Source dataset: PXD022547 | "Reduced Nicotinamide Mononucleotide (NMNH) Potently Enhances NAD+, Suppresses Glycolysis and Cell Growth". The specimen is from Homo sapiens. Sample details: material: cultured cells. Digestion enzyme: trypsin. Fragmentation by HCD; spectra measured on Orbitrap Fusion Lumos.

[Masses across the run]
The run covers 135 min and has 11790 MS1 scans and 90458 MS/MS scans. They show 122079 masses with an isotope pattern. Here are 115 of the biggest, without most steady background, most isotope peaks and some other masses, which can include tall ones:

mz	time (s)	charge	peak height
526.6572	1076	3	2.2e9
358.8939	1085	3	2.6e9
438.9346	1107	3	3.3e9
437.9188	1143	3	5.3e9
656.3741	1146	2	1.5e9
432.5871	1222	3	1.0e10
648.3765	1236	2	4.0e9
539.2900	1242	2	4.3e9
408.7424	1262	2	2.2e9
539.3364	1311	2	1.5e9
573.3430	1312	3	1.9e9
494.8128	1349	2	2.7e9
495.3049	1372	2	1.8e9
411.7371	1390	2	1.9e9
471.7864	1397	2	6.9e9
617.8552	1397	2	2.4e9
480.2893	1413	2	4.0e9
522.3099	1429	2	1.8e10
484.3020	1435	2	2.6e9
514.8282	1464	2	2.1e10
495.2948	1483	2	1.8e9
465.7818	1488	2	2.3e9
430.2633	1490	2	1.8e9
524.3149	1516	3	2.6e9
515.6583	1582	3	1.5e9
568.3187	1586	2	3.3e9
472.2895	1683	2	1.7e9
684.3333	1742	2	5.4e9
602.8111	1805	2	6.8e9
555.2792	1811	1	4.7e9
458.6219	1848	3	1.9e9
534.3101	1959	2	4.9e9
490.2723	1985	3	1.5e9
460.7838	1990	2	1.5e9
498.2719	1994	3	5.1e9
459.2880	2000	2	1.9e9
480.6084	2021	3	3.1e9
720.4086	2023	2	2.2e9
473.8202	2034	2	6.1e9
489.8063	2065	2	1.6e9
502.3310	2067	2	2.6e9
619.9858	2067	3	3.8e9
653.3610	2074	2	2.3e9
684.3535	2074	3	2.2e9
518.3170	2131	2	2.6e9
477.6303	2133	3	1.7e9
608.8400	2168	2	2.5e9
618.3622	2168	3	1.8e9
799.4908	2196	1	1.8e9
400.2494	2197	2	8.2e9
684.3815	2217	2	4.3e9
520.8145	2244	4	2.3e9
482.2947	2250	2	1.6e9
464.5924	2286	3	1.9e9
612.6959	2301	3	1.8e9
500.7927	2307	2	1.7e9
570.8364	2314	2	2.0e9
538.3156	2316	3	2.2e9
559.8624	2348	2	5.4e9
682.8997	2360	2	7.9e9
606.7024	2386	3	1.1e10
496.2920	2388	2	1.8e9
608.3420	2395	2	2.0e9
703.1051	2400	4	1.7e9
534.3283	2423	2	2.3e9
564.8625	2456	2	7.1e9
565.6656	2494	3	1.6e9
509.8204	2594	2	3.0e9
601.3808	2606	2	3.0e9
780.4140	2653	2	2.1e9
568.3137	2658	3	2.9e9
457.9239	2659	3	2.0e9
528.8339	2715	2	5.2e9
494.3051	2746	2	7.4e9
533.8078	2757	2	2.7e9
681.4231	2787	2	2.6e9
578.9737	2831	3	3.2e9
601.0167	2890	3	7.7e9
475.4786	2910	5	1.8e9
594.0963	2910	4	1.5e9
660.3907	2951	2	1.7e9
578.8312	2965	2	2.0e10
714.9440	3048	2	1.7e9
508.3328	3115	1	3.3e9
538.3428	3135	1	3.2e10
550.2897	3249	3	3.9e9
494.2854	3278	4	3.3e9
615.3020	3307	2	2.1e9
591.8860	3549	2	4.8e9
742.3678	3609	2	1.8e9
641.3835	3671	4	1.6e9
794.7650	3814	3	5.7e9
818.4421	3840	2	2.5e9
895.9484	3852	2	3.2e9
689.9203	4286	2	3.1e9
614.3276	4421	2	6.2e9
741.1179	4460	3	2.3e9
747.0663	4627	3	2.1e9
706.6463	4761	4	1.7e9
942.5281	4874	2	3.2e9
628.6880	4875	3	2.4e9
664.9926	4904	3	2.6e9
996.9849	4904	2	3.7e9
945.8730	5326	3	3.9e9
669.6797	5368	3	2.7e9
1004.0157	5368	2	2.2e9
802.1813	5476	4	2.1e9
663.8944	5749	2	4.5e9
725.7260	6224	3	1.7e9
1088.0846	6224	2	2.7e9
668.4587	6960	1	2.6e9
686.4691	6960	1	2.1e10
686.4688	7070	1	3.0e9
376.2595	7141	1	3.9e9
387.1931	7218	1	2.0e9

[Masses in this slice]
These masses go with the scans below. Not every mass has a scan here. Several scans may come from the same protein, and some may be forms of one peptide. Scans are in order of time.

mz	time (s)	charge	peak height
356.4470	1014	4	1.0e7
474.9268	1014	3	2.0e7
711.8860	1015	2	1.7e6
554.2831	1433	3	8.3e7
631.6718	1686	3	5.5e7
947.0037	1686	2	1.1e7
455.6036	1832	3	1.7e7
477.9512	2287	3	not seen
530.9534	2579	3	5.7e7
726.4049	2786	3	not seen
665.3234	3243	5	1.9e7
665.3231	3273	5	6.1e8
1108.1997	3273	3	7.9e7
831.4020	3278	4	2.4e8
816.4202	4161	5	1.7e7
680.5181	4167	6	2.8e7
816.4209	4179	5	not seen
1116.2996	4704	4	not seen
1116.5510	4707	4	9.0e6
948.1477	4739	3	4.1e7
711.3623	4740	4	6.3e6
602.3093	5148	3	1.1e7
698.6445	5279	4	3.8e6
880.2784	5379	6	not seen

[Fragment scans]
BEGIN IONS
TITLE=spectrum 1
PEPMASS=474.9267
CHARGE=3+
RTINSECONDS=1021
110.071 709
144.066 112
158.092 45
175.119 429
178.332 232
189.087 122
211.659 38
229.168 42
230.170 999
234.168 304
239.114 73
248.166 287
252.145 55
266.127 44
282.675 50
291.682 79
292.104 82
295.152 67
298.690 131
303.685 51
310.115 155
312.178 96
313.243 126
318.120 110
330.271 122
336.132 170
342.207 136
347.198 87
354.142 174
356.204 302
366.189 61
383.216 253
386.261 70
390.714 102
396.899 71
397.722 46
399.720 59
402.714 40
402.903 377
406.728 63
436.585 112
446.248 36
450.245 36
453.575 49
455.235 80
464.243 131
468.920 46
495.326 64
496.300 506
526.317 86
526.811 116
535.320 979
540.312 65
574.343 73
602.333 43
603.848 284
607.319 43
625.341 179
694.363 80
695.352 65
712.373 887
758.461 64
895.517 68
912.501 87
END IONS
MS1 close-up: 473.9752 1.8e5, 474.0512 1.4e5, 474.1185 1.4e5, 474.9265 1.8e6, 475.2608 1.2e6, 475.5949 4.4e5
Peptide: DTHK(tmt)SEIAHR
Probability: 0.99
Protein: Albumin (ALB, P02769, Bos taurus), a common contaminant
Labelled peaks: 230.170 (tag ion), 535.320 (y(7)^2+), 712.373 (y(6)), 110.071 (immonium H), 496.300 (y(4)), 175.119 (y(1)), 402.903 (y(8)^3+), 356.204 (b(4)^2+), 603.848 (y(8)^2+), 383.216 (y(3)), 625.341 (y(5)), 354.142 (b(3)), 336.132 (b(3)-H2O), 464.243 (b(6)^2+), 189.087 (a(2)), 526.811 (y(7)-NH3^2+), 436.585 (y(9)^3+), 390.714 (b(5)-H2O^2+), 312.178 (y(2)), 347.198 (b(4)-H2O^2+), 526.317 (y(7)-H2O^2+), 455.235 (b(6)-H2O^2+), 574.343 (K(tmt)SE internal), 239.114 (TH internal), 295.152 (y(2)-NH3), 695.352 (y(6)-NH3), 495.326 (HK(tmt) internal), 366.189 (y(3)-NH3), 399.720 (b(5)^2+), 468.920 (parent-H2O^3+), 158.092 (y(1)-NH3)

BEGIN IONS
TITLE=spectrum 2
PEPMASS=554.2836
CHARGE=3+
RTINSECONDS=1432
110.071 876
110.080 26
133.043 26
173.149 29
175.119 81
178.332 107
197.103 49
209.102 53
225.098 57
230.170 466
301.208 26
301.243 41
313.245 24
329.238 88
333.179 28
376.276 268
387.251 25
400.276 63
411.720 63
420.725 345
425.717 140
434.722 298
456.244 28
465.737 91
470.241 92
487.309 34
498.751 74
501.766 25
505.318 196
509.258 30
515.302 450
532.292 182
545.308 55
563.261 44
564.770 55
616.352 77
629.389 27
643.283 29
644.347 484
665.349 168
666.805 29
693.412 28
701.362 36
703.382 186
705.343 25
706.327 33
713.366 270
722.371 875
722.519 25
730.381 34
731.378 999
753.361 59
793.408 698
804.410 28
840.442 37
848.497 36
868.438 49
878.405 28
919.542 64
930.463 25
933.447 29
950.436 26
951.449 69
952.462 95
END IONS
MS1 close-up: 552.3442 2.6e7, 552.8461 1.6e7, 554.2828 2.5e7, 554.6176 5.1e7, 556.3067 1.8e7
Peptide: (tmt)-VADESHAGC(cam)EK(tmt)
Probability: 0.99
Protein: Albumin (ALB, P02769, Bos taurus), a common contaminant
Labelled peaks: 731.378 (b(5)), 110.071 (immonium H), 722.371 (y(4)), 793.408 (y(5)), 644.347 (b(4)), 230.170 (tag ion), 515.302 (b(3)), 434.722 (b(6)^2+), 713.366 (b(5)-H2O), 376.276 (y(1)), 505.318 (y(2)), 703.382 (a(5)), 665.349 (y(3)), 425.717 (b(6)-H2O^2+), 470.241 (b(7)^2+), 465.737 (y(6)^2+), 329.238 (b(1)), 616.352 (a(4)), 498.751 (b(8)^2+), 400.276 (b(2)), 225.098 (SH internal), 564.770 (y(8)-H2O^2+), 209.102 (HA internal), 868.438 (b(6)), 197.103 (SH-CO internal), 301.243 (a(1)), 840.442 (a(6)), 487.309 (a(3)), 509.258 (y(7)^2+), 666.805 (y(10)^2+), 643.283 (b(10)^2+), 333.179 (y(3)^2+), 133.043 (immonium C(cam)), 930.463 (y(6)), 705.343 (y(4)-NH3)

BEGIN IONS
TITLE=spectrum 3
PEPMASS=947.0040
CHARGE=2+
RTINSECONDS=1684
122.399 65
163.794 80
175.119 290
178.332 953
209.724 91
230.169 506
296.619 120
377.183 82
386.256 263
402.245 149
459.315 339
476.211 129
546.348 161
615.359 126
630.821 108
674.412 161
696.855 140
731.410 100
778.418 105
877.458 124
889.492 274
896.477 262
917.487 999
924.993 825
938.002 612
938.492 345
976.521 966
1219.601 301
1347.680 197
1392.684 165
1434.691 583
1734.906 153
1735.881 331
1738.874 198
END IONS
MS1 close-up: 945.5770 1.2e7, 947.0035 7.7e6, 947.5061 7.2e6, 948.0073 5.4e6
Peptide: TK(tmt)SQGGEPTYNVAVGR
Probability: 0.99
Protein: Isoform IIb of Profilin-2 (PFN2, P35080-2) (or a close relative)
Labelled peaks: 917.487 (b(7)), 976.521 (y(9)), 938.002 (parent-H2O^2+), 1434.691 (y(14)), 230.169 (tag ion), 938.492 (parent-NH3^2+), 459.315 (b(2)), 1219.601 (y(12)), 175.119 (y(1)), 889.492 (a(7)), 896.477 (y(15)^2+), 1347.680 (y(13)), 1392.684 (b(11)), 674.412 (b(4)), 546.348 (b(3)), 402.245 (y(4)), 696.855 (b(11)^2+), 476.211 (PTYN internal), 615.359 (y(6)), 630.821 (b(10)-H2O^2+), 778.418 (y(7)), 377.183 (YNV internal)

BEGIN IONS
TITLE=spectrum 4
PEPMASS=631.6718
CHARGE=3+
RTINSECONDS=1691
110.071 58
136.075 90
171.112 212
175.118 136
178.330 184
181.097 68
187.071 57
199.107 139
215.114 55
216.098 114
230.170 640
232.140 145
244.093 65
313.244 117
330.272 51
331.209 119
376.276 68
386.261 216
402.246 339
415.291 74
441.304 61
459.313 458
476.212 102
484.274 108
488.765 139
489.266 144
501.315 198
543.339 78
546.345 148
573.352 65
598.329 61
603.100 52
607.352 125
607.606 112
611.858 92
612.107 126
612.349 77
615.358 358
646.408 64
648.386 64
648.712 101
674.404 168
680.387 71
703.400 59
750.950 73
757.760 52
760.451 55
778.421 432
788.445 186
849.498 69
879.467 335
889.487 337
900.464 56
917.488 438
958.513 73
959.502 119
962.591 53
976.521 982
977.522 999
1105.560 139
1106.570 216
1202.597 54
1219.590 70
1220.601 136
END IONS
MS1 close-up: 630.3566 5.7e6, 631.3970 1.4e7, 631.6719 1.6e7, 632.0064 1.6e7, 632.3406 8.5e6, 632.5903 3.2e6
Same neutral mass as scan 3, at another charge and at about the same time. The peaks in common include scan 3's b(3), b(4), b(7), y(1), y(4), y(6), y(7) and y(9).
Peptide: TK(tmt)SQGGEPTYNVAVGR
Probability: 0.99
Protein: Isoform IIb of Profilin-2 (PFN2, P35080-2) (or a close relative)
Labelled peaks: 977.522 (y(9) isotope), 976.521 (y(9)), 230.170 (tag ion), 459.313 (b(2)), 917.488 (b(7)), 778.421 (y(7)), 615.358 (y(6)), 402.246 (y(4)), 879.467 (y(8)), 171.112 (VA internal), 501.315 (y(5)), 788.445 (b(6)), 674.404 (b(4)), 546.345 (b(3)), 232.140 (y(2)), 489.266 (y(9)^2+ isotope), 199.107 (PT internal), 488.765 (y(9)^2+), 1105.560 (y(10)), 175.118 (y(1)), 959.502 (y(9)-NH3), 331.209 (y(3)), 216.098 (SQ internal), 476.212 (PTYN internal), 136.075 (immonium Y), 958.513 (y(9)-H2O), 181.097 (PT-H2O internal), 244.093 (GGE internal), 573.352 (K(tmt)SQ internal), 646.408 (a(4)), 598.329 (y(6)-NH3), 441.304 (b(2)-H2O), 187.071 (GE internal), 900.464 (b(7)-NH3), 215.114 (y(2)-NH3), 760.451 (a(6))

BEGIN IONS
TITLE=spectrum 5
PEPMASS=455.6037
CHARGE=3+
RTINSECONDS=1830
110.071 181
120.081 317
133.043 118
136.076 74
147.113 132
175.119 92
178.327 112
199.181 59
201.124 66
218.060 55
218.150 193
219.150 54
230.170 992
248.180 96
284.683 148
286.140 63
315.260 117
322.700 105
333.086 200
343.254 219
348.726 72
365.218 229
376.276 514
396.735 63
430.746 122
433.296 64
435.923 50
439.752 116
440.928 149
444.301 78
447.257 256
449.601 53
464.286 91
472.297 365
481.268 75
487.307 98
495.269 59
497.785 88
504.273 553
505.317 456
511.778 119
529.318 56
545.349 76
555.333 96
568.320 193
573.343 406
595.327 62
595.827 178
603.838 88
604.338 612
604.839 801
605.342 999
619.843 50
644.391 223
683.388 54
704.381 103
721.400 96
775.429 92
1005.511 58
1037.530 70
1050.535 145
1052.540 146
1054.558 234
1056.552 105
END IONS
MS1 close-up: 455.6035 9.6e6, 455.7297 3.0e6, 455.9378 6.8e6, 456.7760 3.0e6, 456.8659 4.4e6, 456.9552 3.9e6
Peptide: (tmt)-IETMREK(tmt)
Probability: 0.99
Protein: Albumin (ALB, P02769, Bos taurus), a common contaminant
Labelled peaks: 230.170 (tag ion), 376.276 (y(1)), 505.317 (y(2)), 573.343 (b(3)), 472.297 (b(2)), 447.257 (y(5)^2+), 644.391 (y(3)-NH3), 343.254 (b(1)), 430.746 (b(5)^2+), 511.778 (y(6)^2+), 315.260 (a(1)), 322.700 (y(3)-NH3^2+), 704.381 (b(4)), 487.307 (y(2)-H2O), 555.333 (b(3)-H2O), 775.429 (y(4)-NH3), 444.301 (a(2)), 545.349 (a(3)), 396.735 (y(4)^2+), 495.269 (b(6)^2+), 449.601 (parent-H2O^3+)

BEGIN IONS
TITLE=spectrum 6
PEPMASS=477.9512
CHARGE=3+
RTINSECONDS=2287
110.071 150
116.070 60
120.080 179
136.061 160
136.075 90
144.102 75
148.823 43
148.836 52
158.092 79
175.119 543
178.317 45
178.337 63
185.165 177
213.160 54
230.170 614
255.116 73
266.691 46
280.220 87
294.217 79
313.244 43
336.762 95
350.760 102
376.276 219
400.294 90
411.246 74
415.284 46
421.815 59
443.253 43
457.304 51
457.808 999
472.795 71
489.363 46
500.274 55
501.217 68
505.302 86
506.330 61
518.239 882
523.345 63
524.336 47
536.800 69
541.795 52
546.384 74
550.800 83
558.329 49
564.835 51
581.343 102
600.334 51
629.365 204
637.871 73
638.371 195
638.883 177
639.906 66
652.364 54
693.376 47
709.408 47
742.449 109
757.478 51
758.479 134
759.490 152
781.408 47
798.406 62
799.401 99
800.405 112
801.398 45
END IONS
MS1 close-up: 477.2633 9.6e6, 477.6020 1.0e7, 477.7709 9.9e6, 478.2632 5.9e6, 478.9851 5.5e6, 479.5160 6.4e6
Peptide: (tmt)-K(tmt)LVDPMDR
Probability: 0.98
Protein: Large ribosomal subunit protein uL24m (MRPL24, Q96A35)
Labelled peaks: 457.808 (b(4)^2+), 518.239 (y(4)), 230.170 (tag ion), 175.119 (y(1)), 629.365 (b(7)^2+), 350.760 (b(2)^2+), 400.294 (b(3)^2+), 294.217 (b(1)^2+), 158.092 (y(1)-NH3), 501.217 (y(4)-NH3), 506.330 (b(5)^2+)

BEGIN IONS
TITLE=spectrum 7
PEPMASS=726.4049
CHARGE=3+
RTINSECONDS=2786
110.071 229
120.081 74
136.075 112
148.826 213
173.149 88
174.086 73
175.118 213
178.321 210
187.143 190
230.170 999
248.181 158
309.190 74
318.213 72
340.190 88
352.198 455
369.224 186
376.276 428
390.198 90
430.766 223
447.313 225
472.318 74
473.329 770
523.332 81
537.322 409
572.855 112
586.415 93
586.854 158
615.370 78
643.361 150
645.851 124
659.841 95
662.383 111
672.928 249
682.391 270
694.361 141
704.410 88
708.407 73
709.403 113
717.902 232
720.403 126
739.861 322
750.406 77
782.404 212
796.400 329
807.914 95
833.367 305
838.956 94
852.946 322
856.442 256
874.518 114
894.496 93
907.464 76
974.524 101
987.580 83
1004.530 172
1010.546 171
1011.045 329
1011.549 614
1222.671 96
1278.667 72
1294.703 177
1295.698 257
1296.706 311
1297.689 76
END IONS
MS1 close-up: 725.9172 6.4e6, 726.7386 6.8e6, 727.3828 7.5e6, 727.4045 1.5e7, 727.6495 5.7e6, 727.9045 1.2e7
Peptide: (tmt)-C(cam)QAEDK(tmt)GAC(cam)LLPK(tmt)
Probability: 0.99
Protein: Albumin (ALB, P02769, Bos taurus), a common contaminant
Labelled peaks: 230.170 (tag ion), 473.329 (y(2)), 376.276 (y(1)), 796.400 (b(10)^2+), 852.946 (b(11)^2+), 739.861 (b(9)^2+), 833.367 (b(5)), 672.928 (y(8)^2+), 720.403 (parent-H2O^3+), 659.841 (b(8)^2+), 894.496 (y(12)^2+), 586.415 (y(3)), 390.198 (b(1)), 987.580 (y(7))

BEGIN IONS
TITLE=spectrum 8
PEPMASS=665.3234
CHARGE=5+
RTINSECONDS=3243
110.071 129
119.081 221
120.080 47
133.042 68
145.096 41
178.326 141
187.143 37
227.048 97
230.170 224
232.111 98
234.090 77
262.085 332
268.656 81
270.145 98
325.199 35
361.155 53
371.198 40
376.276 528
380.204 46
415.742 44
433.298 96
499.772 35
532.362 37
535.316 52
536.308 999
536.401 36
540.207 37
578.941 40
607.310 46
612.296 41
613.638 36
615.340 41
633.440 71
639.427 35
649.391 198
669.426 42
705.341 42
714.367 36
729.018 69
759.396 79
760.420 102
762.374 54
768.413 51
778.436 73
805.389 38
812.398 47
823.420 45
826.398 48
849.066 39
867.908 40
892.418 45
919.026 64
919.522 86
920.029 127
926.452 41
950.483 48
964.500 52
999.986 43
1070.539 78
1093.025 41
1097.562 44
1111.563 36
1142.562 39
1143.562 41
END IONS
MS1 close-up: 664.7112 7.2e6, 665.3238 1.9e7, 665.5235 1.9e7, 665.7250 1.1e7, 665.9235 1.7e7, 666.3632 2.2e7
Peptide: TC(cam)VADESHAGC(cam)EK(tmt)SLHTLFGDELC(cam)K(tmt)
Probability: 0.90
Protein: Albumin (ALB, P02769, Bos taurus), a common contaminant
Labelled peaks: 536.308 (y(2)), 376.276 (y(1)), 262.085 (b(2)), 230.170 (tag ion), 649.391 (y(3)), 110.071 (immonium H), 760.420 (y(4)-H2O), 268.656 (y(2)^2+), 234.090 (a(2)), 778.436 (y(4)), 133.042 (immonium C(cam)), 361.155 (b(3)), 950.483 (y(6)), 120.080 (immonium F), 1097.562 (y(7)), 849.066 (b(21)^3+), 325.199 (y(3)^2+)

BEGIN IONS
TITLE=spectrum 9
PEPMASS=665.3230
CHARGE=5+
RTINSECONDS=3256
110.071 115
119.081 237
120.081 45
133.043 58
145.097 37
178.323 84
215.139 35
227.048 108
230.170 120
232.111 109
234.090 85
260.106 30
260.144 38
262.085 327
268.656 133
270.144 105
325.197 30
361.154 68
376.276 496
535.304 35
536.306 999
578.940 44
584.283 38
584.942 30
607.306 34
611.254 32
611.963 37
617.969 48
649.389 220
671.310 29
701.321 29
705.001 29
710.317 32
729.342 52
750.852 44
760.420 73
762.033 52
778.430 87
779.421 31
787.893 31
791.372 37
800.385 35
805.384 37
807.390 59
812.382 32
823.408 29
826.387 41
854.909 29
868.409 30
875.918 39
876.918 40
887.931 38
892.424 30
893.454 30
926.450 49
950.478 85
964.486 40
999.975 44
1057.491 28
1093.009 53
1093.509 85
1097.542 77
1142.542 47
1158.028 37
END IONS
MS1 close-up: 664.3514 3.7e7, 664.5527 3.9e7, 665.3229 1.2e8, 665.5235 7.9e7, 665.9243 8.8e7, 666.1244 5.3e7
Same precursor as scan 8 and at about the same time. Shared peaks include that scan's y(1), y(2), y(2)^2+, y(3), y(3)^2+, y(4), y(6) and y(7).
Peptide: TC(cam)VADESHAGC(cam)EK(tmt)SLHTLFGDELC(cam)K(tmt)
Probability: 0.99
Protein: Albumin (ALB, P02769, Bos taurus), a common contaminant
Labelled peaks: 536.306 (y(2)), 376.276 (y(1)), 262.085 (b(2)), 649.389 (y(3)), 268.656 (y(2)^2+), 230.170 (tag ion), 110.071 (immonium H), 232.111 (C(cam)V-CO internal), 778.430 (y(4)), 950.478 (y(6)), 234.090 (a(2)), 1097.542 (y(7)), 760.420 (y(4)-H2O), 361.154 (b(3)), 133.043 (immonium C(cam)), 120.081 (immonium F), 260.144 (y(2)-NH3^2+), 215.139 (TL internal), 893.454 (y(5)), 260.106 (C(cam)V internal), 325.197 (y(3)^2+), 671.310 (b(16)^3+), 705.001 (b(17)^3+)

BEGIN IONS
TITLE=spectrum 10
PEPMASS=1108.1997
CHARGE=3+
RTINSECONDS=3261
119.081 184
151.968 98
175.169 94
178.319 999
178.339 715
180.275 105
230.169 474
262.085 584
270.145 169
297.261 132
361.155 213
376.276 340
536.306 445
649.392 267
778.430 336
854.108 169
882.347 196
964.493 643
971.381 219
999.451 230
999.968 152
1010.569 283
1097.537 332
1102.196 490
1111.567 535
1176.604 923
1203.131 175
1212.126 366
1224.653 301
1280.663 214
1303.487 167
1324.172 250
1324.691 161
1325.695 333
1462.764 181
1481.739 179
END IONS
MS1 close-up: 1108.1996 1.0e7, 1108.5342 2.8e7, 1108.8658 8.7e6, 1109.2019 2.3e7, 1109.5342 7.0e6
Same neutral mass as scan 9, in a different charge state and at about the same time. Recurring here: scan 9's b(2), b(3), y(1), y(2), y(3), y(4) and y(7).
Peptide: TC(cam)VADESHAGC(cam)EK(tmt)SLHTLFGDELC(cam)K(tmt)
Probability: 0.90
Protein: Albumin (ALB, P02769, Bos taurus), a common contaminant
Labelled peaks: 1176.604 (y(16)^2+), 262.085 (b(2)), 1102.196 (parent-H2O^3+), 230.169 (tag ion), 536.306 (y(2)), 1212.126 (y(17)^2+), 376.276 (y(1)), 778.430 (y(4)), 1097.537 (y(7)), 649.392 (y(3)), 1324.172 (y(19)^2+), 971.381 (b(9)), 1280.663 (y(18)^2+), 361.155 (b(3)), 882.347 (b(8)-H2O), 1481.739 (y(22)^2+), 1203.131 (y(17)-H2O^2+)

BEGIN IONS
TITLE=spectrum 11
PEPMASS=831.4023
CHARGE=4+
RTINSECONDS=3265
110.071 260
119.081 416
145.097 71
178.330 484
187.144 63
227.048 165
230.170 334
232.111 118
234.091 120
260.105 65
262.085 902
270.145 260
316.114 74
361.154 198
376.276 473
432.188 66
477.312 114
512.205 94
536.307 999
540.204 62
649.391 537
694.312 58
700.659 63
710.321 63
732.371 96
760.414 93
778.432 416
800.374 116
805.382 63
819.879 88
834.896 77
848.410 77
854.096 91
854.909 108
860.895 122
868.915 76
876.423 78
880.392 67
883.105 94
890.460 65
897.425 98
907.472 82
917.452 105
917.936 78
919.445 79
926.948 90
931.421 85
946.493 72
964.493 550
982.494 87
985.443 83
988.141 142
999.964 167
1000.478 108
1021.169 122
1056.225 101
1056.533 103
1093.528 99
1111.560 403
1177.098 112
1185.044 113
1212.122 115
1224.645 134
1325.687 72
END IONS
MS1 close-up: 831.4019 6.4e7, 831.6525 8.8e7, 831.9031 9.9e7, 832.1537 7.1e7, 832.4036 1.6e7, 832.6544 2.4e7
The same neutral mass as scan 8, at another charge and at about the same time. Recurring here: scan 8's b(2), b(3), y(1), y(2), y(3) and y(4).
Peptide: TC(cam)VADESHAGC(cam)EK(tmt)SLHTLFGDELC(cam)K(tmt)
Probability: 0.90
Protein: Albumin (ALB, P02769, Bos taurus), a common contaminant
Labelled peaks: 536.307 (y(2)), 262.085 (b(2)), 649.391 (y(3)), 376.276 (y(1)), 778.432 (y(4)), 230.170 (tag ion), 110.071 (immonium H), 361.154 (b(3)), 988.141 (y(22)^3+), 1021.169 (y(23)^3+), 234.091 (a(2)), 232.111 (C(cam)V-CO internal), 1212.122 (y(17)^2+), 883.105 (y(19)^3+), 760.414 (y(4)-H2O), 854.096 (y(18)^3+), 876.423 (y(5)-NH3), 316.114 (ADE internal), 432.188 (b(4)), 260.105 (C(cam)V internal)

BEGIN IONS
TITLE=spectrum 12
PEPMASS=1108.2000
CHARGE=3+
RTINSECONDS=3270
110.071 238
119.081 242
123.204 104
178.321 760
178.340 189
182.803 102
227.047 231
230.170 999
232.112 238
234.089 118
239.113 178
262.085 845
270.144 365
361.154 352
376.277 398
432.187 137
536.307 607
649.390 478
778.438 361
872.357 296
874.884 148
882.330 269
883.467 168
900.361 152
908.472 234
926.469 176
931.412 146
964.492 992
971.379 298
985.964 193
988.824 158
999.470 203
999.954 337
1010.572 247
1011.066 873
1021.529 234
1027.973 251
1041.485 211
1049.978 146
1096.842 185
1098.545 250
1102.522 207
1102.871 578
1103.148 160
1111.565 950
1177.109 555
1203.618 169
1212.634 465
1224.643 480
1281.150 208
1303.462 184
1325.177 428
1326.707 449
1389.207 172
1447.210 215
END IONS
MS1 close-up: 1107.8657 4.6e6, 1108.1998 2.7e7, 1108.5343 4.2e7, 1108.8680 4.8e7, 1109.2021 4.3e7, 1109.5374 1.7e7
The same neutral mass as scan 9, in a different charge state and at about the same time. Recurring here: scan 9's b(2), b(3), y(1), y(2), y(3) and y(4).
Peptide: TC(cam)VADESHAGC(cam)EK(tmt)SLHTLFGDELC(cam)K(tmt)
Probability: 0.90
Protein: Albumin (ALB, P02769, Bos taurus), a common contaminant
Labelled peaks: 230.170 (tag ion), 262.085 (b(2)), 536.307 (y(2)), 649.390 (y(3)), 376.277 (y(1)), 778.438 (y(4)), 361.154 (b(3)), 971.379 (b(9)), 872.357 (a(8)), 882.330 (b(8)-H2O), 110.071 (immonium H), 1102.522 (parent-NH3^3+), 1203.618 (y(17)-NH3^2+), 900.361 (b(8)), 432.187 (b(4)), 234.089 (a(2))

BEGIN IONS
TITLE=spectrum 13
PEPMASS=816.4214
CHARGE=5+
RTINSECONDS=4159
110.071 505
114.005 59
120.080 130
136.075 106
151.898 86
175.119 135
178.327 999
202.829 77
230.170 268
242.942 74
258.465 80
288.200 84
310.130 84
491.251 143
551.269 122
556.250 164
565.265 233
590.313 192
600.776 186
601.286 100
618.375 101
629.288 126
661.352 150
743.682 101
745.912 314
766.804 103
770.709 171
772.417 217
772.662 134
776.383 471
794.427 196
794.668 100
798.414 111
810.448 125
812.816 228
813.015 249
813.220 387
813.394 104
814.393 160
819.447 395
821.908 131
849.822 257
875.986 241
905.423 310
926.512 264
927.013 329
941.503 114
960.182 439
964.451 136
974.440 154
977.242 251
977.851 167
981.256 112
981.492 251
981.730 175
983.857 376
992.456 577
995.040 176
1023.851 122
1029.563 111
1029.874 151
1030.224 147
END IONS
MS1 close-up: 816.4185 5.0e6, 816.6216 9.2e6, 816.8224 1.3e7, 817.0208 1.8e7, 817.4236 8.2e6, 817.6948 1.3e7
Peptide: (tmt)-TC(cam)VADESHAGC(cam)EK(tmt)SLHTLFGDELC(cam)K(tmt)VASLR
Probability: 0.90
Protein: Albumin (ALB, P02769, Bos taurus), a common contaminant
Labelled peaks: 992.456 (b(7)), 110.071 (immonium H), 776.383 (b(5)), 960.182 (y(21)^3+), 813.220 (parent-NH3^5+ isotope), 983.857 (y(22)^3+), 905.423 (b(6)), 230.170 (tag ion), 813.015 (parent-NH3^5+), 565.265 (b(8)^2+), 812.816 (parent-H2O^5+), 590.313 (b(3)), 600.776 (b(9)^2+), 556.250 (b(8)-H2O^2+), 974.440 (b(7)-H2O), 661.352 (b(4)), 491.251 (b(2)), 175.119 (y(1)), 120.080 (immonium F), 629.288 (b(10)^2+), 1029.563 (y(23)^3+), 288.200 (y(2))

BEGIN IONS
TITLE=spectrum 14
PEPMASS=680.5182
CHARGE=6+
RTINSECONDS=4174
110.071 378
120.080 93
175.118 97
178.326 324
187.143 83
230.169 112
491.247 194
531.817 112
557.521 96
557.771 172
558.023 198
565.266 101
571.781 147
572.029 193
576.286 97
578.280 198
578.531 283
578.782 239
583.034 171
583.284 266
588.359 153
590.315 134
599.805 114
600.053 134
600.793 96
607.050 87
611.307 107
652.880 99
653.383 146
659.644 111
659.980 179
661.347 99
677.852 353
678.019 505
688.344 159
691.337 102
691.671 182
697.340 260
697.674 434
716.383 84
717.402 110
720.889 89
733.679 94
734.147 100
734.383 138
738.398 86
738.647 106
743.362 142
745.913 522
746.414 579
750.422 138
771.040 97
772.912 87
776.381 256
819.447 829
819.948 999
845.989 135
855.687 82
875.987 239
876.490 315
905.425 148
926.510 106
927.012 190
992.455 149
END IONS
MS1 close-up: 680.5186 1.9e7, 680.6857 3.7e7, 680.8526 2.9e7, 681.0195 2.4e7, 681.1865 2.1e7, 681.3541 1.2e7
Same neutral mass as scan 13, at another charge and at about the same time. Recurring here: that scan's b(2), b(3), b(4), b(5), b(6), b(7) and y(1).
Peptide: (tmt)-TC(cam)VADESHAGC(cam)EK(tmt)SLHTLFGDELC(cam)K(tmt)VASLR
Probability: 0.90
Protein: Albumin (ALB, P02769, Bos taurus), a common contaminant
Labelled peaks: 110.071 (immonium H), 776.381 (b(5)), 491.247 (b(2)), 588.359 (y(8)^2+), 992.455 (b(7)), 905.425 (b(6)), 653.383 (y(9)^2+ isotope), 590.315 (b(3)), 531.817 (y(7)^2+), 230.169 (tag ion), 661.347 (b(4)), 652.880 (y(9)^2+), 175.118 (y(1)), 120.080 (immonium F)

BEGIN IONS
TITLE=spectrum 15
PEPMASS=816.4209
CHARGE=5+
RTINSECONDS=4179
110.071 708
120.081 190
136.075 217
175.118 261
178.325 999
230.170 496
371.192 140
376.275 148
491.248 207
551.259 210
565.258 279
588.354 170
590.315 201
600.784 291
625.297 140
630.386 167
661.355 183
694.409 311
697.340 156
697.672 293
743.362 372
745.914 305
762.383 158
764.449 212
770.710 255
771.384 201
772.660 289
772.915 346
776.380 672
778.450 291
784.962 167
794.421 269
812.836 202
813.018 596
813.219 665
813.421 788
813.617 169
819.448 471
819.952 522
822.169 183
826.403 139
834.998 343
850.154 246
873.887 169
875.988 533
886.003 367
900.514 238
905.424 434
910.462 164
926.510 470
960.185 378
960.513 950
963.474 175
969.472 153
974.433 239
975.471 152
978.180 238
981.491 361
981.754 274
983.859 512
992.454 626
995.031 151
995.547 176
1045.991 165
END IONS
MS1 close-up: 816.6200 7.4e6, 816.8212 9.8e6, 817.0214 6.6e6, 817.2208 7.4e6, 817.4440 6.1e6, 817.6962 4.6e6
Same precursor as scan 13 and at about the same time. The peaks in common include that scan's b(5), b(6), b(7), b(8)^2+, b(9)^2+, y(1), y(21)^3+ and y(22)^3+.
Peptide: (tmt)-TC(cam)VADESHAGC(cam)EK(tmt)SLHTLFGDELC(cam)K(tmt)VASLR
Probability: 0.90
Protein: Albumin (ALB, P02769, Bos taurus), a common contaminant
Labelled peaks: 960.513 (y(21)^3+ isotope), 813.421 (parent-NH3^5+ 2nd isotope), 110.071 (immonium H), 776.380 (b(5)), 813.219 (parent-NH3^5+ isotope), 992.454 (b(7)), 813.018 (parent-NH3^5+), 983.859 (y(22)^3+), 230.170 (tag ion), 905.424 (b(6)), 960.185 (y(21)^3+), 600.784 (b(9)^2+), 565.258 (b(8)^2+), 175.118 (y(1)), 974.433 (b(7)-H2O), 491.248 (b(2)), 590.315 (b(3)), 120.081 (immonium F), 661.355 (b(4)), 588.354 (y(8)^2+), 813.617 (parent-NH3^5+ 3rd isotope)

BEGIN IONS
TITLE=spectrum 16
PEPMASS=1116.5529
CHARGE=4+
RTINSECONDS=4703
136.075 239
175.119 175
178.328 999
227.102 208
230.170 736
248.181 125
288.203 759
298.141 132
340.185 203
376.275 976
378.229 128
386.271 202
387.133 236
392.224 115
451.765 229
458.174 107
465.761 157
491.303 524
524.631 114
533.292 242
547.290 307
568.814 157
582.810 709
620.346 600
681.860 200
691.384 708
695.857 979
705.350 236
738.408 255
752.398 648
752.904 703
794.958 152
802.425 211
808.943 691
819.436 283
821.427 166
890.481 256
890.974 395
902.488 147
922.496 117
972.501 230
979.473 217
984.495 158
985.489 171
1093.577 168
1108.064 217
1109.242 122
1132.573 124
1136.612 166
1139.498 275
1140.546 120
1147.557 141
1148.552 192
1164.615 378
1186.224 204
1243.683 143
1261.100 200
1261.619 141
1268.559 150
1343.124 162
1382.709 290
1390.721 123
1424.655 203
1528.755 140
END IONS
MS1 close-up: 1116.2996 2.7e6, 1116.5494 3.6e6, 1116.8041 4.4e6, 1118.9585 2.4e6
Peptide: (tmt)-RHPYFYAPELLYYANK(tmt)YN(deam)GVFQEC(cam)C(cam)QAEDK(tmt) isolated at M+1
Probability: 0.60
Not ruled out: (tmt)-RHPYFYAPELLYYAN(deam)K(tmt)YNGVFQEC(cam)C(cam)QAEDK(tmt) isolated at M+1 (0.25)
Protein: Albumin (ALB, P02769, Bos taurus), a common contaminant
Labelled peaks (first sequence): 695.857 (b(9)^2+), 376.275 (y(1)), 230.170 (tag ion), 582.810 (b(7)^2+), 691.384 (y(4)), 752.904 (b(10)^2+ isotope), 808.943 (b(11)^2+), 752.398 (b(10)^2+), 620.346 (y(3)), 491.303 (y(2)), 890.974 (b(12)^2+ isotope), 1164.615 (b(7)), 547.290 (b(6)^2+), 819.436 (y(5)), 1139.498 (y(7)), 890.481 (b(12)^2+), 136.075 (immonium Y), 979.473 (y(6)), 802.425 (y(5)-NH3), 227.102 (PE internal), 340.185 (PEL internal), 386.271 (b(1)), 1093.577 (b(6)), 1136.612 (a(7)), 465.761 (b(5)^2+), 1268.559 (y(8)), 298.141 (APE internal), 1390.721 (b(9)), 392.224 (b(4)^2+)

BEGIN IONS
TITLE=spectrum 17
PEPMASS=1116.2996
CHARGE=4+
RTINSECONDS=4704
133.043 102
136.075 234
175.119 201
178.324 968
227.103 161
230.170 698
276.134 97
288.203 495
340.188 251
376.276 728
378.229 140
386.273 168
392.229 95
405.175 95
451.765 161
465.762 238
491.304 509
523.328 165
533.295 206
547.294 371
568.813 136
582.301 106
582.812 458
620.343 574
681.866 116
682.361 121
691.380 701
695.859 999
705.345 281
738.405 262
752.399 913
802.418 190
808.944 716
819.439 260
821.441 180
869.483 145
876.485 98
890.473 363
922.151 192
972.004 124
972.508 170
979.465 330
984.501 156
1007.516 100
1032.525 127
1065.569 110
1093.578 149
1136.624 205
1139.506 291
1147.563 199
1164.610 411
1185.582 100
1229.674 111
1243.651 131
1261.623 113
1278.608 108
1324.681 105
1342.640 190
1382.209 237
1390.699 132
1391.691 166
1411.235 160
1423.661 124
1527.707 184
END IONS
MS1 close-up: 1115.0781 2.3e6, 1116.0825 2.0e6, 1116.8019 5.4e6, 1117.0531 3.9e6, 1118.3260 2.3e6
Peptide: (tmt)-RHPYFYAPELLYYANK(tmt)YN(deam)GVFQEC(cam)C(cam)QAEDK(tmt)
Probability: 0.75
Not ruled out: (tmt)-RHPYFYAPELLYYAN(deam)K(tmt)YNGVFQEC(cam)C(cam)QAEDK(tmt) (0.20)
Too few site-determining ions to place the modification firmly.
Protein: Albumin (ALB, P02769, Bos taurus), a common contaminant
Labelled peaks (first sequence): 695.859 (b(9)^2+), 752.399 (b(10)^2+), 376.276 (y(1)), 808.944 (b(11)^2+), 691.380 (y(4)), 230.170 (tag ion), 620.343 (y(3)), 491.304 (y(2)), 582.812 (b(7)^2+), 1164.610 (b(7)), 547.294 (b(6)^2+), 890.473 (b(12)^2+), 979.465 (y(6)), 1139.506 (y(7)), 819.439 (y(5)), 340.188 (PEL internal), 465.762 (b(5)^2+), 1382.209 (b(18)^2+), 136.075 (immonium Y), 1136.624 (a(7)), 802.418 (y(5)-NH3), 972.508 (b(13)^2+ isotope), 386.273 (b(1)), 1391.691 (b(9) isotope), 523.328 (b(2)), 227.103 (PE internal), 1093.578 (b(6)), 1390.699 (b(9)), 1243.651 (b(8)-H2O), 972.004 (b(13)^2+), 1423.661 (y(19)^2+), 1065.569 (b(22)^3+), 1324.681 (b(17)^2+), 133.043 (immonium C(cam)), 1007.516 (b(14)^2+), 276.134 (FQ internal), 405.175 (FQE internal), 392.229 (b(4)^2+)

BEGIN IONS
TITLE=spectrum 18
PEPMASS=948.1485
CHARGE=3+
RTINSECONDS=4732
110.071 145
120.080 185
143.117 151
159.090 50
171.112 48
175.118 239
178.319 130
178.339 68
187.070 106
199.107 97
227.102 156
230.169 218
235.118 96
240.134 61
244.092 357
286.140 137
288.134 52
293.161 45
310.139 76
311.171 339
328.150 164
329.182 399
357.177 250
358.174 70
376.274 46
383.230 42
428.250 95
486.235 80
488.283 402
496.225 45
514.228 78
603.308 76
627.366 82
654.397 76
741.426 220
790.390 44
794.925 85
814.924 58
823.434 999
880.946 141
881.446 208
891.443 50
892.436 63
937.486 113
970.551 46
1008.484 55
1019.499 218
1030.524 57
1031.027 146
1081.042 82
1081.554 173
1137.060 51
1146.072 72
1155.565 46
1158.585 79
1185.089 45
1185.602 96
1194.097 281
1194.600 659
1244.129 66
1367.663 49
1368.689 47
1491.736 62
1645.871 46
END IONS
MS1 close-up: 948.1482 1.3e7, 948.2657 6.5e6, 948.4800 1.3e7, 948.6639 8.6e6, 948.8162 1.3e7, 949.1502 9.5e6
Peptide: ADGIVPETWIDGPK(tmt)DTSVEDALER
Probability: 0.99
Protein: Large ribosomal subunit protein uL24m (MRPL24, Q96A35)
Labelled peaks: 823.434 (y(13)^2+), 1194.600 (y(19)^2+ isotope), 488.283 (y(4)), 329.182 (a(4)), 244.092 (b(3)), 1194.097 (y(19)^2+), 357.177 (b(4)), 175.118 (y(1)), 1019.499 (y(9)), 230.169 (tag ion), 881.446 (y(14)^2+ isotope), 328.150 (PET internal), 227.102 (PE internal), 143.117 (GI-CO internal), 880.946 (y(14)^2+), 286.140 (DGI internal), 937.486 (y(15)^2+), 187.070 (b(2)), 199.107 (PE-CO internal), 794.925 (y(12)^2+), 627.366 (DGPK(tmt) internal), 1081.042 (y(17)^2+), 514.228 (PETW internal), 310.139 (PET-H2O internal), 603.308 (y(5)), 814.924 (y(13)-NH3^2+), 1030.524 (y(16)^2+), 288.134 (TW internal), 1137.060 (y(18)-NH3^2+), 159.090 (immonium W), 171.112 (GI internal), 1645.871 (y(13)), 1185.089 (y(19)-H2O^2+)

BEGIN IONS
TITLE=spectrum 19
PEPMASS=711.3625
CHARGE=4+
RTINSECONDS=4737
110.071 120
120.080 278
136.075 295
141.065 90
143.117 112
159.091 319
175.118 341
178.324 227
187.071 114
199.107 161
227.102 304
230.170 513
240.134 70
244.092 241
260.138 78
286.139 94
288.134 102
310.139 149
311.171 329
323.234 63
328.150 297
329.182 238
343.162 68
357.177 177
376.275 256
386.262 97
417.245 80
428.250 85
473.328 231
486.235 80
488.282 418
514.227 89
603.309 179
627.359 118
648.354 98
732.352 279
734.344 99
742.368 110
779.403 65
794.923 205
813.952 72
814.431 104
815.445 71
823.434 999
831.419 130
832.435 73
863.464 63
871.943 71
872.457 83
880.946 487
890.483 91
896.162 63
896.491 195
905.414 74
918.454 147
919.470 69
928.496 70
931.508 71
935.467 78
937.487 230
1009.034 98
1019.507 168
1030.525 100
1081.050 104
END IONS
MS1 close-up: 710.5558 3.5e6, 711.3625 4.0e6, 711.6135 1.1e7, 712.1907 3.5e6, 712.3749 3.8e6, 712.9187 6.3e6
The same neutral mass as scan 18, in a different charge state and at about the same time. The peaks in common include that scan's y(5), y(9), y(12)^2+, y(13)^2+, y(14)^2+, y(15)^2+, y(16)^2+ and y(17)^2+.
Peptide: ADGIVPETWIDGPK(tmt)DTSVEDALER
Probability: 0.99
Protein: Large ribosomal subunit protein uL24m (MRPL24, Q96A35)
Labelled peaks: 823.434 (y(13)^2+), 230.170 (tag ion), 880.946 (y(14)^2+), 488.282 (y(4)), 175.118 (y(1)), 159.091 (immonium W), 227.102 (PE internal), 328.150 (PET internal), 732.352 (y(6)), 244.092 (b(3)), 329.182 (a(4)), 937.487 (y(15)^2+), 794.923 (y(12)^2+), 603.309 (y(5)), 357.177 (b(4)), 1019.507 (y(9)), 199.107 (PE-CO internal), 310.139 (PET-H2O internal), 918.454 (y(8)), 831.419 (y(7)), 187.071 (b(2)), 1081.050 (y(17)^2+), 814.431 (y(13)-H2O^2+), 288.134 (TW internal), 1030.525 (y(16)^2+), 286.139 (DGI internal), 514.227 (PETW internal), 417.245 (y(3)), 260.138 (TW-CO internal), 871.943 (y(14)-H2O^2+)

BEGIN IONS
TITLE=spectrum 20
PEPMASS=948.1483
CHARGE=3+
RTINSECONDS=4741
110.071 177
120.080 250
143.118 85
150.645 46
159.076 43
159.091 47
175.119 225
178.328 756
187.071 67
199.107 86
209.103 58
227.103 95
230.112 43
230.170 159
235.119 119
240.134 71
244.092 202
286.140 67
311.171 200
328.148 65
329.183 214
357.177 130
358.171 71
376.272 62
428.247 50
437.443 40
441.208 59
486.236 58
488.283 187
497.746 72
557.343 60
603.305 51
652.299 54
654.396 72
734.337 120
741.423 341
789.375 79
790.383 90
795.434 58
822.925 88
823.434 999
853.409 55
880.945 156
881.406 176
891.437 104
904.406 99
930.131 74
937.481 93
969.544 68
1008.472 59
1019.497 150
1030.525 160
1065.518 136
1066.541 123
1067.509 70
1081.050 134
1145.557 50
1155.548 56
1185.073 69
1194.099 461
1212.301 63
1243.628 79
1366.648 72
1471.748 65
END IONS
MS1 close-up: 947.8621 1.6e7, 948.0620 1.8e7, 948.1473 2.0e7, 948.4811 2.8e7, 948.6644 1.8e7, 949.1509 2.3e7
The same precursor as scan 18 and at about the same time. Recurring here: scan 18's y(5), y(9), y(13)^2+, y(14)^2+, y(15)^2+, y(16)^2+, y(17)^2+ and y(19)^2+.
Peptide: ADGIVPETWIDGPK(tmt)DTSVEDALER
Probability: 0.99
Protein: Large ribosomal subunit protein uL24m (MRPL24, Q96A35)
Labelled peaks: 823.434 (y(13)^2+), 1194.099 (y(19)^2+), 175.119 (y(1)), 329.183 (a(4)), 244.092 (b(3)), 488.283 (y(4)), 1030.525 (y(16)^2+), 230.170 (tag ion), 880.945 (y(14)^2+), 1019.497 (y(9)), 1081.050 (y(17)^2+), 357.177 (b(4)), 227.103 (PE internal), 937.481 (y(15)^2+), 199.107 (PE-CO internal), 1243.628 (y(20)^2+), 286.140 (DGI internal), 187.071 (b(2)), 328.148 (PET internal), 603.305 (y(5)), 159.091 (immonium W), 159.076 (a(2))

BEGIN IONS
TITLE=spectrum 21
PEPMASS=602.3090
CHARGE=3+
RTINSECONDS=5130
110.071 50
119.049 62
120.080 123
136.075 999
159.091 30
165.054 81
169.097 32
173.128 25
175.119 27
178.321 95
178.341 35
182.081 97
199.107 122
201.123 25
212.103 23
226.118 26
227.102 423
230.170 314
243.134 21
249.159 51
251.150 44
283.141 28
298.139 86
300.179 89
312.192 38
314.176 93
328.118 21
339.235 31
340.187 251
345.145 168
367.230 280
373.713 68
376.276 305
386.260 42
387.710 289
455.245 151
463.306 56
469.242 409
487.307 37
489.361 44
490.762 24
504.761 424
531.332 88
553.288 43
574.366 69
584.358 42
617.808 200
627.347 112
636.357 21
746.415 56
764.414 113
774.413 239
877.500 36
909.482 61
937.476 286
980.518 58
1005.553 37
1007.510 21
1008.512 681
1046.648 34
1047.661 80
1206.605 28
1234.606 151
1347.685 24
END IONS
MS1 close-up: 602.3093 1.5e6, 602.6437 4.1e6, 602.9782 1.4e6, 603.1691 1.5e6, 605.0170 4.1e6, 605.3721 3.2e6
Peptide: (tmt)-HPYFYAPELLYY
Probability: 0.99
Protein: Albumin (ALB, P02769, Bos taurus), a common contaminant
Labelled peaks: 136.075 (immonium Y), 1008.512 (b(6)), 504.761 (b(6)^2+), 227.102 (PE internal), 469.242 (b(5)^2+), 230.170 (tag ion), 387.710 (b(4)^2+), 937.476 (b(5)), 367.230 (b(1)), 340.187 (PEL internal), 774.413 (b(4)), 617.808 (b(8)^2+), 345.145 (y(2)), 1234.606 (b(8)), 120.080 (immonium F), 199.107 (PE-CO internal), 627.347 (b(3)), 182.081 (y(1)), 314.176 (b(3)^2+), 298.139 (APE internal), 909.482 (a(5)), 980.518 (a(6)), 746.415 (a(4)), 110.071 (immonium H), 553.288 (b(7)^2+), 169.097 (AP internal), 339.235 (a(1)), 1347.685 (b(9)), 243.134 (EL internal)

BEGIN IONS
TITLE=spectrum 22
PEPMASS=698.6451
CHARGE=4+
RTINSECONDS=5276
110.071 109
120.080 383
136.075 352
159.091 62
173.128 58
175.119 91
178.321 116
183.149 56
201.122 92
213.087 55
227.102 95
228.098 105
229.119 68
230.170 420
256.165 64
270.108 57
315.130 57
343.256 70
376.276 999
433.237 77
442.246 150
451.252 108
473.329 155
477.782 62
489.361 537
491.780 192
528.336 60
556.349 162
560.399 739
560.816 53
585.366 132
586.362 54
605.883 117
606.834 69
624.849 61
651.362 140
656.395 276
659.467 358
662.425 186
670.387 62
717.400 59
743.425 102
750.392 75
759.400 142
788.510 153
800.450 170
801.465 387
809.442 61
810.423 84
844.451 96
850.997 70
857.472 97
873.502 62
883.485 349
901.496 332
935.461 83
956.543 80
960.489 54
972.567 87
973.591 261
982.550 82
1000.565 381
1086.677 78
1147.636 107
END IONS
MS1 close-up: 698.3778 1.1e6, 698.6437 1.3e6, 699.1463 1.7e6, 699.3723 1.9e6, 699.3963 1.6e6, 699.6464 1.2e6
Peptide: (tmt)-IGQGASGTVFTATDVALGQEVAIK(tmt)
Probability: 0.99
Protein: Serine/threonine-protein kinase PAK 2 (PAK2, Q13177)
Labelled peaks: 376.276 (y(1)), 560.399 (y(3)), 489.361 (y(2)), 230.170 (tag ion), 120.080 (immonium F), 1000.565 (b(9)), 659.467 (y(4)), 883.485 (b(8)-H2O), 901.496 (b(8)), 656.395 (b(5)), 973.591 (y(7)), 800.450 (b(7)), 788.510 (y(5)), 1147.636 (b(10)), 743.425 (b(6)), 201.122 (TV internal), 972.567 (a(9)), 982.550 (b(9)-H2O), 1086.677 (y(8)), 343.256 (b(1)), 229.119 (EV internal), 873.502 (a(8)), 528.336 (b(3)), 173.128 (TV-CO internal), 315.130 (GQE internal)

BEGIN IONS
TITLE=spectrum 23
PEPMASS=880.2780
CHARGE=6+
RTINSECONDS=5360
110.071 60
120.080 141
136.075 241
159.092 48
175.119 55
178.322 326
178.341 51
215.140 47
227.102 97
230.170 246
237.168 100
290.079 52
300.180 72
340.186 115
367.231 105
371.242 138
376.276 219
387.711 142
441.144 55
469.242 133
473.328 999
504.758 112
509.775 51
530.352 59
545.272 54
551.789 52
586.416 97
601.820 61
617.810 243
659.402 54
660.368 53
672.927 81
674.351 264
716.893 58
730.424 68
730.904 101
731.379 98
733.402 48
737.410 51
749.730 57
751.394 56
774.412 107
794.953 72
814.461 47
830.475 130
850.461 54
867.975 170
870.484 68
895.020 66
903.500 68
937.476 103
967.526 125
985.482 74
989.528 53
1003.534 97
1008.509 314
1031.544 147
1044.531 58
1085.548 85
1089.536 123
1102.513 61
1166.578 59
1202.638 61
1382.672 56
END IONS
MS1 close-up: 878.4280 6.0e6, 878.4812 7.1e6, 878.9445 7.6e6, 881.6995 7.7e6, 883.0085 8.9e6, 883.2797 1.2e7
Peptide: (tmt)-HPYFYAPELLYYANK(tmt)YN(deam)GVFQEC(cam)C(cam)QAEDK(tmt)GAC(cam)LLPK(tmt) isolated at M+2
Probability: 0.65
Not ruled out: (tmt)-HPYFYAPELLYYAN(deam)K(tmt)YNGVFQEC(cam)C(cam)QAEDK(tmt)GAC(cam)LLPK(tmt) isolated at M+2 (0.15)
Protein: Albumin (ALB, P02769, Bos taurus), a common contaminant, if the peptide is right
Labelled peaks (first sequence): 473.328 (y(2)), 1008.509 (b(6)), 674.351 (b(9)^2+), 230.170 (tag ion), 617.810 (b(8)^2+), 136.075 (immonium Y), 376.276 (y(1)), 387.711 (b(4)^2+), 120.080 (immonium F), 469.242 (b(5)^2+), 830.475 (y(11)^2+), 340.186 (PEL internal), 504.758 (b(6)^2+), 774.412 (b(4)), 367.231 (b(1)), 937.476 (b(5)), 237.168 (y(2)^2+), 227.102 (PE internal), 586.416 (y(3)), 672.927 (y(8)^2+), 794.953 (y(10)^2+), 110.071 (immonium H), 290.079 (EC(cam) internal)

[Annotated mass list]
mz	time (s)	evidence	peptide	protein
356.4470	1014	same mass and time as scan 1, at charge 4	DTHK(tmt)SEIAHR	ALB of Bos taurus, a contaminant
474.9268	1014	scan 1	DTHK(tmt)SEIAHR	ALB of Bos taurus, a contaminant
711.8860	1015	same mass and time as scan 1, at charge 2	DTHK(tmt)SEIAHR	ALB of Bos taurus, a contaminant
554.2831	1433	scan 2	(tmt)-VADESHAGC(cam)EK(tmt)	ALB of Bos taurus, a contaminant
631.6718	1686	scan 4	TK(tmt)SQGGEPTYNVAVGR	PFN2 (or a close relative)
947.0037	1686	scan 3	TK(tmt)SQGGEPTYNVAVGR	PFN2 (or a close relative)
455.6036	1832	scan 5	(tmt)-IETMREK(tmt)	ALB of Bos taurus, a contaminant
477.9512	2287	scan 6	(tmt)-K(tmt)LVDPMDR	MRPL24
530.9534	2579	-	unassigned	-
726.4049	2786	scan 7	(tmt)-C(cam)QAEDK(tmt)GAC(cam)LLPK(tmt)	ALB of Bos taurus, a contaminant
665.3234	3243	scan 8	TC(cam)VADESHAGC(cam)EK(tmt)SLHTLFGDELC(cam)K(tmt)	ALB of Bos taurus, a contaminant
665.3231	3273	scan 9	TC(cam)VADESHAGC(cam)EK(tmt)SLHTLFGDELC(cam)K(tmt)	ALB of Bos taurus, a contaminant
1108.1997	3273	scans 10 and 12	TC(cam)VADESHAGC(cam)EK(tmt)SLHTLFGDELC(cam)K(tmt)	ALB of Bos taurus, a contaminant
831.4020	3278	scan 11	TC(cam)VADESHAGC(cam)EK(tmt)SLHTLFGDELC(cam)K(tmt)	ALB of Bos taurus, a contaminant
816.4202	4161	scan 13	(tmt)-TC(cam)VADESHAGC(cam)EK(tmt)SLHTLFGDELC(cam)K(tmt)VASLR	ALB of Bos taurus, a contaminant
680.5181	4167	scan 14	(tmt)-TC(cam)VADESHAGC(cam)EK(tmt)SLHTLFGDELC(cam)K(tmt)VASLR	ALB of Bos taurus, a contaminant
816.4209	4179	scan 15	(tmt)-TC(cam)VADESHAGC(cam)EK(tmt)SLHTLFGDELC(cam)K(tmt)VASLR	ALB of Bos taurus, a contaminant
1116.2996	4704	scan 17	(tmt)-RHPYFYAPELLYYANK(tmt)YN(deam)GVFQEC(cam)C(cam)QAEDK(tmt) (site uncertain)	ALB of Bos taurus, a contaminant
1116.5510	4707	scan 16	(tmt)-RHPYFYAPELLYYANK(tmt)YN(deam)GVFQEC(cam)C(cam)QAEDK(tmt) isolated at M+1 (uncertain)	ALB of Bos taurus, a contaminant
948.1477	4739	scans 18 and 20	ADGIVPETWIDGPK(tmt)DTSVEDALER	MRPL24
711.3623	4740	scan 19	ADGIVPETWIDGPK(tmt)DTSVEDALER	MRPL24
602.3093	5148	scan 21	(tmt)-HPYFYAPELLYY	ALB of Bos taurus, a contaminant
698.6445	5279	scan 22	(tmt)-IGQGASGTVFTATDVALGQEVAIK(tmt)	PAK2
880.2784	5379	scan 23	(tmt)-HPYFYAPELLYYANK(tmt)YN(deam)GVFQEC(cam)C(cam)QAEDK(tmt)GAC(cam)LLPK(tmt) isolated at M+2 (uncertain)	ALB of Bos taurus, a contaminant, if the peptide is right

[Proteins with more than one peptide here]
- Scans 1, 2, 5, 7, 8, 9, 10, 11, 12, 13, 14, 15, 16, 17 and 21: 8 peptides of Albumin (ALB, P02769, Bos taurus), a common contaminant. These scans cover residues 25-34, 76-105 and 168-211 of its 607 residues. Scan 23 may belong here too.
- Scans 6, 18, 19 and 20: 2 peptides of Large ribosomal subunit protein uL24m (MRPL24, Q96A35). These scans cover residues 121-128 and 162-185 of its 216 residues.